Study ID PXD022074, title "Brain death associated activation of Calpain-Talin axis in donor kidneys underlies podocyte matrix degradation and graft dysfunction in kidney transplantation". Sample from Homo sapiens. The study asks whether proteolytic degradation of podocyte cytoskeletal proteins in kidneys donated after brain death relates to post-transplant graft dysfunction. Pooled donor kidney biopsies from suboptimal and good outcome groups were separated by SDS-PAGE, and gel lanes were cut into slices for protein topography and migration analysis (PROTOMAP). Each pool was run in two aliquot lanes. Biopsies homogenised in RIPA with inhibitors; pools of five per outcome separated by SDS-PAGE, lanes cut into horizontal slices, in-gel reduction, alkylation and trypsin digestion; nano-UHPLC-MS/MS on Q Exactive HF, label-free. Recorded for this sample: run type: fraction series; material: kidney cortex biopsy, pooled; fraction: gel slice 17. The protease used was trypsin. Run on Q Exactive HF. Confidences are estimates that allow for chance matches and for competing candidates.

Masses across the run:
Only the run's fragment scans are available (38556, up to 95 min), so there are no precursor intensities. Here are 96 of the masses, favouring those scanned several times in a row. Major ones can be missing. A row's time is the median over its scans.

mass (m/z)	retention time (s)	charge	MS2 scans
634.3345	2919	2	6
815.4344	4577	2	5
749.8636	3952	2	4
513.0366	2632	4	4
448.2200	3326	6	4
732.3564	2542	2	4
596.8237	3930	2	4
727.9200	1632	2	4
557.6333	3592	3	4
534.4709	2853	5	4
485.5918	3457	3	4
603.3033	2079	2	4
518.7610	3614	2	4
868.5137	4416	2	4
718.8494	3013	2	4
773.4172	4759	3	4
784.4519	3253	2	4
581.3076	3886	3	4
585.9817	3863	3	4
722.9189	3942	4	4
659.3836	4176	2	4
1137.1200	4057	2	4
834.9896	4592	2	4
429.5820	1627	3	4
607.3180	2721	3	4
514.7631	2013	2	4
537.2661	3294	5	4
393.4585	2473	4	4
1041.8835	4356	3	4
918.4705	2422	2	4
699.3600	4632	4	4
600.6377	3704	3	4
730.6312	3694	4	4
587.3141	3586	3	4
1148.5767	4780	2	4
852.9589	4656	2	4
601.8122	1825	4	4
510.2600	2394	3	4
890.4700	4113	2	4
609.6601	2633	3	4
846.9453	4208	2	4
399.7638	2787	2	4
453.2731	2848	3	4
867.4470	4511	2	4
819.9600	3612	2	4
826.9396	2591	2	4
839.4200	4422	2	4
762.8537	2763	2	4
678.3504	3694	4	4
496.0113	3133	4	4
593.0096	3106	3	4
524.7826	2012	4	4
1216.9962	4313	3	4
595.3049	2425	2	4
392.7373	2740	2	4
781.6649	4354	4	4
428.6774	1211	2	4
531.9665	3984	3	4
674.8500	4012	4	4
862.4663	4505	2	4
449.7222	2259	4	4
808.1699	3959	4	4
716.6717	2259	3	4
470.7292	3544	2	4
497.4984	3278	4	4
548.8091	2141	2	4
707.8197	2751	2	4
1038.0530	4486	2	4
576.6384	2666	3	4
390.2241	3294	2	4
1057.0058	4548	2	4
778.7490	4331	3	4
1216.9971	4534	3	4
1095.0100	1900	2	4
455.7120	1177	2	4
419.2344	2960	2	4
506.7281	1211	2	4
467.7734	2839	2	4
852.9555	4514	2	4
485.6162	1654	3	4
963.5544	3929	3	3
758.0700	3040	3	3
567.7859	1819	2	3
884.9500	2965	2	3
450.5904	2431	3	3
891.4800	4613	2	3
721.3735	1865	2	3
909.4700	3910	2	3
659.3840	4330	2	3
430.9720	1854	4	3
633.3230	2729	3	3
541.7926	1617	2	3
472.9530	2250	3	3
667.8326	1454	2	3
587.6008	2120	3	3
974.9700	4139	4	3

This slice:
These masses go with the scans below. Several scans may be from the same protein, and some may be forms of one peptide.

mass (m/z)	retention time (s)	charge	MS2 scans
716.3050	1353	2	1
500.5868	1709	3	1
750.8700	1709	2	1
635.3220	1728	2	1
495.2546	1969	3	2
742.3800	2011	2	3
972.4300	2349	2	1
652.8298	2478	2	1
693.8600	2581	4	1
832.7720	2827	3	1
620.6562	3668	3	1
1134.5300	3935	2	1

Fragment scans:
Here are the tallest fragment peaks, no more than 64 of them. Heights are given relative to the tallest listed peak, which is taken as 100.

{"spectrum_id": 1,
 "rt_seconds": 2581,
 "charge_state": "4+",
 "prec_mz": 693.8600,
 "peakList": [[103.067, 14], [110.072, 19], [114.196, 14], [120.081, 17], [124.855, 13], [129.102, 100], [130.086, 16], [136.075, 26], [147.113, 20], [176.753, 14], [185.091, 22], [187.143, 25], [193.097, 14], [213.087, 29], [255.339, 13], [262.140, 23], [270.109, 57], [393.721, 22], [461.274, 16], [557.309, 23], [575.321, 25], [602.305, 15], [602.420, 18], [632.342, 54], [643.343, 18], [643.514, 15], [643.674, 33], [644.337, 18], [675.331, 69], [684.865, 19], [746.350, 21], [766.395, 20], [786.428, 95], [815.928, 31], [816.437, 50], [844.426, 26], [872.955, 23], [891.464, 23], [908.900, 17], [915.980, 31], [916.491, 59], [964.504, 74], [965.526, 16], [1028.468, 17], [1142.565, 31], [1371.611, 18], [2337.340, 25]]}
Peak labels: [(147.11, "y1+"), (262.14, "y2+"), (461.27, "y4+"), (786.43, "y7+"), (393.72, "y7++"), (684.87, "y12++"), (766.40, "y13++"), (815.93, "y14++"), (915.98, "y16++"), (964.50, "y17++"), (643.34, "y17+++"), (575.32, "b5+"), (632.34, "b6+"), (844.43, "b8+"), (129.10, "y1-H2O+"), (130.09, "y1-NH3+"), (557.31, "b5-H2O+"), (270.11, "GPD internal"), (136.08, "imm(Y)"), (643.67, "y17+++ isotope"), (816.44, "y14++ isotope")]
Proposed sequence: M[+15.9949]KVTVGPDPSLVYRPDVDPEVAKDK at M+1 (90%)
From: Inositol oxygenase (MIOX, Q9UGB7)

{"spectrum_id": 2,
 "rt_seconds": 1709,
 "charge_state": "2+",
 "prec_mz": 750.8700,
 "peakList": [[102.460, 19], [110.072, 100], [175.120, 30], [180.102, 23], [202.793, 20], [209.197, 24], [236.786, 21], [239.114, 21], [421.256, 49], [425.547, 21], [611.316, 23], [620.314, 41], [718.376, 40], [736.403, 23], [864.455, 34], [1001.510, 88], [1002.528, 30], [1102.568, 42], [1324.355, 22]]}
Peak labels: [(175.12, "y1+"), (421.26, "y3+"), (736.40, "y6+"), (864.46, "y7+"), (1001.51, "y8+"), (1102.57, "y9+"), (620.31, "y10++"), (718.38, "y6-H2O+"), (611.32, "y10-H2O++"), (239.11, "HT internal"), (110.07, "imm(H)")]
Proposed sequence: LM[+15.9949]HTHQTVDFVR at M+1 (99%)
From: Inositol oxygenase (MIOX, Q9UGB7)

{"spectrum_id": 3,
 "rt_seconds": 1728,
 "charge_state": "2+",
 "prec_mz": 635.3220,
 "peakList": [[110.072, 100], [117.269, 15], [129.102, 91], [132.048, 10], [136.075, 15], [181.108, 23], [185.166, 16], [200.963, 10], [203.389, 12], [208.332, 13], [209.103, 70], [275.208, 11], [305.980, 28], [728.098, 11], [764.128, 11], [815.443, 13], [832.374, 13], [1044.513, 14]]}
Peak labels: [(275.21, "y2+"), (209.10, "b2+"), (832.37, "b8+"), (129.10, "y1-H2O+"), (1044.51, "y9-NH3+"), (181.11, "a2+"), (110.07, "imm(H)"), (136.08, "imm(Y)")]
Proposed sequence: HAQFGGFSYKK (90%)
From: Inositol oxygenase (MIOX, Q9UGB7)

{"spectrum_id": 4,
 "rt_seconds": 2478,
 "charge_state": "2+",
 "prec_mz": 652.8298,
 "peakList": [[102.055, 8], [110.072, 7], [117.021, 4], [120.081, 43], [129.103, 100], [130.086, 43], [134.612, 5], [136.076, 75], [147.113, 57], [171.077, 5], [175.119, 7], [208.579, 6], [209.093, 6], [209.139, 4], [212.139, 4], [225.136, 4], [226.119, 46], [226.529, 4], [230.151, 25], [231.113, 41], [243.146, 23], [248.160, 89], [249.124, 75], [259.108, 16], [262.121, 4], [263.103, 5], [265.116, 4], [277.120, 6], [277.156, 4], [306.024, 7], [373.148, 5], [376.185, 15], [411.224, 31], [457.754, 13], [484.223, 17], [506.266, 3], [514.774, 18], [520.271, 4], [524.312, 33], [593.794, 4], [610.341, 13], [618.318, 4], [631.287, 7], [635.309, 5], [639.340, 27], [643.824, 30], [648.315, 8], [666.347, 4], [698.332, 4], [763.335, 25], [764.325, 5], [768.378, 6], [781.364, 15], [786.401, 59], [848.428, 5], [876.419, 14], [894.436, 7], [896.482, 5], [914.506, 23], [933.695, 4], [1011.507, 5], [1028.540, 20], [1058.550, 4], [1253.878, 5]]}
Peak labels: [(147.11, "y1+"), (248.16, "y2+"), (411.22, "y3+"), (524.31, "y4+"), (639.34, "y5+"), (786.40, "y6+"), (914.51, "y7+"), (457.75, "y7++"), (1028.54, "y8+"), (514.77, "y8++"), (277.12, "b2+"), (781.36, "b6+"), (894.44, "b7+"), (129.10, "y1-H2O+"), (130.09, "y1-NH3+"), (230.15, "y2-H2O+"), (896.48, "y7-H2O+"), (1011.51, "y8-NH3+"), (506.27, "y8-NH3++"), (259.11, "b2-H2O+"), (373.15, "b3-H2O+"), (648.32, "b5-H2O+"), (763.34, "b6-H2O+"), (764.33, "b6-NH3+"), (876.42, "b7-H2O+"), (102.06, "a1+"), (249.12, "a2+"), (643.82, "p-H2O++"), (243.15, "NK internal"), (262.12, "FN internal"), (263.10, "FD internal"), (265.12, "YT internal"), (277.16, "LY internal"), (376.19, "FDL internal"), (120.08, "imm(F)"), (136.08, "imm(Y)")]
Proposed sequence: EFNKFDLYTK (99%)
From: Inositol oxygenase (MIOX, Q9UGB7)

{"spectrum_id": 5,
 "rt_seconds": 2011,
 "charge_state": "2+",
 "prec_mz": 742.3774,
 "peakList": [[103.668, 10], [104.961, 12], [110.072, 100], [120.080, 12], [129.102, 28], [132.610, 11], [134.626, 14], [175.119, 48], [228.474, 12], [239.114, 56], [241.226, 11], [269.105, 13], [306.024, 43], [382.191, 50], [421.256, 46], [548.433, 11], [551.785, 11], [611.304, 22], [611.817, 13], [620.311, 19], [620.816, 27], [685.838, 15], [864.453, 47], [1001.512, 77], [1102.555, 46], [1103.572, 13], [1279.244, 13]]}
Peak labels: [(175.12, "y1+"), (421.26, "y3+"), (864.45, "y7+"), (1001.51, "y8+"), (1102.56, "y9+"), (551.79, "y9++"), (620.31, "y10++"), (685.84, "y11++"), (382.19, "b3+"), (611.30, "y10-H2O++"), (239.11, "HT internal"), (269.11, "MH internal"), (110.07, "imm(H)"), (120.08, "imm(F)"), (620.82, "y10++ isotope")]
Proposed sequence: LMHTHQTVDFVR (99%)
From: Inositol oxygenase (MIOX, Q9UGB7)

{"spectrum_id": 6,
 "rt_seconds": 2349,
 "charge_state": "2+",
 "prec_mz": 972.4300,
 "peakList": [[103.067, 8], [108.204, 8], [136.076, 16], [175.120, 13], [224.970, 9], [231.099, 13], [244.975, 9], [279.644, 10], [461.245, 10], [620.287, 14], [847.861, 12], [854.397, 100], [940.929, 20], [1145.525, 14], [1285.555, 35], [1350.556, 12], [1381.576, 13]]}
Peak labels: [(175.12, "y1+"), (620.29, "y5+"), (854.40, "y7+"), (1145.53, "y9+"), (231.10, "TE internal"), (136.08, "imm(Y)")]
Proposed sequence: YSTELGM[+15.9949]YQPHC[+57.0215]GLDR at M+1 (85%)
From: Inositol oxygenase (MIOX, Q9UGB7)

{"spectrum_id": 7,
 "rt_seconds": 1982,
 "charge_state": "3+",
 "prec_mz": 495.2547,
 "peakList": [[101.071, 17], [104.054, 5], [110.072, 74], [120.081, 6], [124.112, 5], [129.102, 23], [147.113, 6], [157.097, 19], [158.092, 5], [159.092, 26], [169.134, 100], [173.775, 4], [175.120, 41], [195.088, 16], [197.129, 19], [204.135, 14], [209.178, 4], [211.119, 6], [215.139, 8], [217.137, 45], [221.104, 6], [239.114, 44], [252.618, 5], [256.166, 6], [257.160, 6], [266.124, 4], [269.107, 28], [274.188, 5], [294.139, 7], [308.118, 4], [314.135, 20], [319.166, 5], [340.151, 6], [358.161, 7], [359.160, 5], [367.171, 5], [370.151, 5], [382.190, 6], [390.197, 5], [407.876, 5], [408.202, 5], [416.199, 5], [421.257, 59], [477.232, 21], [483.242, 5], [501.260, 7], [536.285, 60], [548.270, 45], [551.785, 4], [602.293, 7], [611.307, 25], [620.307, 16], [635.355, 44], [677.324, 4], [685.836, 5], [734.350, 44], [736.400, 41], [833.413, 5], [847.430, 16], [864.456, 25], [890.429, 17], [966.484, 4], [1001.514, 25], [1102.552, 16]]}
Same neutral mass as scan 5, in a different charge state and at about the same time. Shared peaks include that scan's b3+, y1+, y3+, y7+, y8+, y9+, y9++ and y11++.
Peak labels: [(175.12, "y1+"), (274.19, "y2+"), (421.26, "y3+"), (536.29, "y4+"), (635.36, "y5+"), (736.40, "y6+"), (864.46, "y7+"), (1001.51, "y8+"), (501.26, "y8++"), (1102.55, "y9+"), (551.79, "y9++"), (685.84, "y11++"), (382.19, "b3+"), (483.24, "b4+"), (620.31, "b5+"), (158.09, "y1-NH3+"), (257.16, "y2-NH3+"), (847.43, "y7-NH3+"), (611.31, "y10-H2O++"), (677.32, "y11-NH3++"), (602.29, "b5-H2O+"), (416.20, "b7-H2O++"), (217.14, "a2+"), (211.12, "HT-CO internal"), (221.10, "HT-H2O internal"), (239.11, "HT internal"), (266.12, "HQ internal"), (269.11, "MH internal"), (367.17, "THQ internal"), (101.07, "imm(Q)"), (104.05, "imm(M)"), (110.07, "imm(H)"), (120.08, "imm(F)")]
Proposed sequence: LMHTHQTVDFVR (99%)
From: Inositol oxygenase (MIOX, Q9UGB7)

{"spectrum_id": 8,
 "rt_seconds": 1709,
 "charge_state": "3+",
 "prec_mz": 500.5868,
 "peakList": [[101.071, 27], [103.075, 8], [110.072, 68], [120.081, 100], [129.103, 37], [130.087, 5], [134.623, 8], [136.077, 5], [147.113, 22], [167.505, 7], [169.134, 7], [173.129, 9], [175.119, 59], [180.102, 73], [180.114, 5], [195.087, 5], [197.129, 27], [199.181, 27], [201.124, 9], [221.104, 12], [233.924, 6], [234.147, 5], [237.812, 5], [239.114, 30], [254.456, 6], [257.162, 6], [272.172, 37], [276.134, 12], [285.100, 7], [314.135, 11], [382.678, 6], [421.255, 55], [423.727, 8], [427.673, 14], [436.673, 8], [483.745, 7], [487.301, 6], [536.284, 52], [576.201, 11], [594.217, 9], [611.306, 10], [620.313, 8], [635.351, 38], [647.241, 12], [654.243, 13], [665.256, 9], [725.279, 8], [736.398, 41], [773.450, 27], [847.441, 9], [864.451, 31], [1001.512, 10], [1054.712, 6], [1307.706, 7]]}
Relative to scan 7, this peptide measures about 16.00 Da heavier. The peaks in common include scan 7's y1+, y3+, y4+, y5+, y6+, y7+ and y8+.
Peak labels: [(175.12, "y1+"), (421.26, "y3+"), (536.28, "y4+"), (635.35, "y5+"), (736.40, "y6+"), (864.45, "y7+"), (1001.51, "y8+"), (620.31, "y10++"), (382.68, "b6++"), (257.16, "y2-NH3+"), (423.73, "y7-H2O++"), (611.31, "y10-H2O++"), (197.13, "b2-CH4SO+"), (173.13, "TV-CO internal"), (201.12, "TV internal"), (221.10, "HT-H2O internal"), (239.11, "HT internal"), (285.10, "M[+15.9949]H internal"), (101.07, "imm(Q)"), (110.07, "imm(H)"), (120.08, "imm(F)")]
Proposed sequence: LM[+15.9949]HTHQTVDFVR (99%)
From: Inositol oxygenase (MIOX, Q9UGB7)

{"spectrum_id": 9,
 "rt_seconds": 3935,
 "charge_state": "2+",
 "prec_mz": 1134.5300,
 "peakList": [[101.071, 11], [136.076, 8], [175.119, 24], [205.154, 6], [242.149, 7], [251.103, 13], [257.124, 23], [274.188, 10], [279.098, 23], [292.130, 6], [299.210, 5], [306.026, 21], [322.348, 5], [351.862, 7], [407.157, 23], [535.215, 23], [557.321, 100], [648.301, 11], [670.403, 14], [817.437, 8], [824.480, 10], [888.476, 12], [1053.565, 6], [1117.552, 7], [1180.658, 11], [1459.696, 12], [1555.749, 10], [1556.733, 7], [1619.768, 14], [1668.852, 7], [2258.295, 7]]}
Peak labels: [(175.12, "y1+"), (274.19, "y2+"), (557.32, "y4+"), (670.40, "y5+"), (817.44, "y6+"), (888.48, "y7+"), (1619.77, "y13+"), (279.10, "b2+"), (407.16, "b3+"), (535.22, "b4+"), (648.30, "b5+"), (824.48, "y7-CH4SO+"), (1668.85, "y14-CH4SO+"), (251.10, "a2+"), (242.15, "QL internal"), (257.12, "QQ internal"), (292.13, "YQ internal"), (101.07, "imm(Q)"), (136.08, "imm(Y)")]
Proposed sequence: DYQQLC[+57.0215]SQQDLAM[+15.9949]LPWVR at M+1 (99%)
From: Inositol oxygenase (MIOX, Q9UGB7)

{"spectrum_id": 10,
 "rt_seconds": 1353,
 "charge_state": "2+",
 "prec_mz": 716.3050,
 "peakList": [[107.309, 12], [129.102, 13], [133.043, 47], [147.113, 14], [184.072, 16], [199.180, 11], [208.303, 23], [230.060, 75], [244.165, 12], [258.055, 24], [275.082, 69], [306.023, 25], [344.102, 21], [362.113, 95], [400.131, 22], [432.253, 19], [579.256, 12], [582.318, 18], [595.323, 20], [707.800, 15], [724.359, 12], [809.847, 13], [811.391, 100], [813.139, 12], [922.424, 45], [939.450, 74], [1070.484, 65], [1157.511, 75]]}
Peak labels: [(147.11, "y1+"), (432.25, "y3+"), (595.32, "y4+"), (724.36, "y5+"), (811.39, "y6+"), (939.45, "y7+"), (1070.48, "y8+"), (1157.51, "y9+"), (579.26, "y9++"), (275.08, "b2+"), (362.11, "b3+"), (129.10, "y1-H2O+"), (922.42, "y7-NH3+"), (258.06, "b2-NH3+"), (344.10, "b3-H2O+"), (133.04, "a1+"), (707.80, "p-NH3++")]
Proposed sequence: C[+57.0215]NSMQSEYREK (99%)
From: Syntaxin-4 (STX4, Q12846)

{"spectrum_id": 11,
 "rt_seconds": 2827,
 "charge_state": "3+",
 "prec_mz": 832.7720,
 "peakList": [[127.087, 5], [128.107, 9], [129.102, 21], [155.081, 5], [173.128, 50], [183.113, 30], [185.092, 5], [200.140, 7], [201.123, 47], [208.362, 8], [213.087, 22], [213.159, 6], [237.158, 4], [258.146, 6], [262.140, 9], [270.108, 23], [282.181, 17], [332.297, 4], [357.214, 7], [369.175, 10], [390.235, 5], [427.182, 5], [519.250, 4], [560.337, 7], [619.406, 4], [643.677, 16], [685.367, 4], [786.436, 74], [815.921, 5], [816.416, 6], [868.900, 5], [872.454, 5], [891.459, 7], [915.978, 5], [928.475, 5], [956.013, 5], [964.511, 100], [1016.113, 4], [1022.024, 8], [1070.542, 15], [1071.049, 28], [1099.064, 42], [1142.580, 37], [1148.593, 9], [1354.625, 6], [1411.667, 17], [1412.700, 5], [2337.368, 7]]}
Peak labels: [(262.14, "y2+"), (390.24, "y3+"), (560.34, "y5+"), (786.44, "y7+"), (815.92, "y14++"), (915.98, "y16++"), (964.51, "y17++"), (1022.02, "y18++"), (1070.54, "y19++"), (1099.06, "y20++"), (1148.59, "y21++"), (201.12, "b2+"), (357.21, "b4+"), (129.10, "y1-H2O+"), (183.11, "b2-H2O+"), (282.18, "b3-H2O+"), (173.13, "a2+"), (127.09, "GP-CO internal"), (155.08, "GP internal"), (185.09, "PS internal"), (200.14, "AK internal"), (213.09, "PD internal"), (213.16, "LV internal"), (258.15, "TVG internal"), (270.11, "GPD internal"), (369.18, "VGPD internal"), (427.18, "PDVD internal"), (816.42, "y14++ isotope"), (1071.05, "y19++ isotope")]
Proposed sequence: VTVGPDPSLVYRPDVDPEVAKDK (99%)
From: Inositol oxygenase (MIOX, Q9UGB7)

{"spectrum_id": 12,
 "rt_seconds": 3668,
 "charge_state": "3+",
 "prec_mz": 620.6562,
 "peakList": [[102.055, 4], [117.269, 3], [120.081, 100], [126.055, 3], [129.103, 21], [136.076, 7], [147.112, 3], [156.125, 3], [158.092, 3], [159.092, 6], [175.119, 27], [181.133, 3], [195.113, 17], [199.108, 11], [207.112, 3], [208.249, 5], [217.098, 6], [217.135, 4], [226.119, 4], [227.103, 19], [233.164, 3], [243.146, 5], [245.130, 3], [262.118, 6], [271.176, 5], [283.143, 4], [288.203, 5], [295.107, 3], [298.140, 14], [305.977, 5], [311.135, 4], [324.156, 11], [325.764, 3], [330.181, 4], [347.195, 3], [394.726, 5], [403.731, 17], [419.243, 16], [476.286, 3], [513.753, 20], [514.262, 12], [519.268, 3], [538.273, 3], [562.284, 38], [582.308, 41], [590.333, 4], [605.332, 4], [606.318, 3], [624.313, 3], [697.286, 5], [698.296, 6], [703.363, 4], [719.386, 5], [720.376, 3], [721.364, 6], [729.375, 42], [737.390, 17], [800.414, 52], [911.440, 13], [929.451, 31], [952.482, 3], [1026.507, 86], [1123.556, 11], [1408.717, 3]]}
Peak labels: [(175.12, "y1+"), (288.20, "y2+"), (419.24, "y3+"), (582.31, "y4+"), (729.38, "y5+"), (800.41, "y6+"), (929.45, "y7+"), (1026.51, "y8+"), (513.75, "y8++"), (1123.56, "y9+"), (562.28, "y9++"), (262.12, "b2+"), (624.31, "b5+"), (737.39, "b6+"), (721.36, "b12++"), (158.09, "y1-NH3+"), (271.18, "y2-NH3+"), (283.14, "y4-NH3++"), (911.44, "y7-H2O+"), (519.27, "b4-H2O+"), (719.39, "b6-H2O+"), (720.38, "b6-NH3+"), (195.11, "PP internal"), (199.11, "PE-CO internal"), (217.14, "MI-CO internal"), (227.10, "PE internal"), (243.15, "NK internal"), (245.13, "MI internal"), (298.14, "PEA internal"), (324.16, "PPE internal"), (476.29, "KFSL internal"), (102.06, "imm(E)"), (120.08, "imm(F)"), (136.08, "imm(Y)")]
Proposed sequence: FNKFSLPPEAFYMIR (99%)
From: Inositol oxygenase (MIOX, Q9UGB7)

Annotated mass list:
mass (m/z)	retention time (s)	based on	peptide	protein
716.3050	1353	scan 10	C[+57.0215]NSMQSEYREK	STX4
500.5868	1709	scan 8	LM[+15.9949]HTHQTVDFVR	MIOX
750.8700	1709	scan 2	LM[+15.9949]HTHQTVDFVR at M+1	MIOX
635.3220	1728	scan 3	HAQFGGFSYKK	MIOX
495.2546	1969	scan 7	LMHTHQTVDFVR	MIOX
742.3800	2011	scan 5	LMHTHQTVDFVR	MIOX
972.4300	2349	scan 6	YSTELGM[+15.9949]YQPHC[+57.0215]GLDR at M+1	MIOX
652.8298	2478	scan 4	EFNKFDLYTK	MIOX
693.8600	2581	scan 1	M[+15.9949]KVTVGPDPSLVYRPDVDPEVAKDK at M+1	MIOX
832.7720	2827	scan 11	VTVGPDPSLVYRPDVDPEVAKDK	MIOX
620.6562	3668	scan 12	FNKFSLPPEAFYMIR	MIOX
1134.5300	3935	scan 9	DYQQLC[+57.0215]SQQDLAM[+15.9949]LPWVR at M+1	MIOX

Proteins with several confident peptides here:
- Scans 1, 2, 3, 4, 5, 6, 7, 8, 9, 11 and 12: 8 peptides of Inositol oxygenase (MIOX, Q9UGB7). These scans cover residues 1-25, 46-57, 60-70, 172-187, 204-218 and 230-257 of its 285 residues.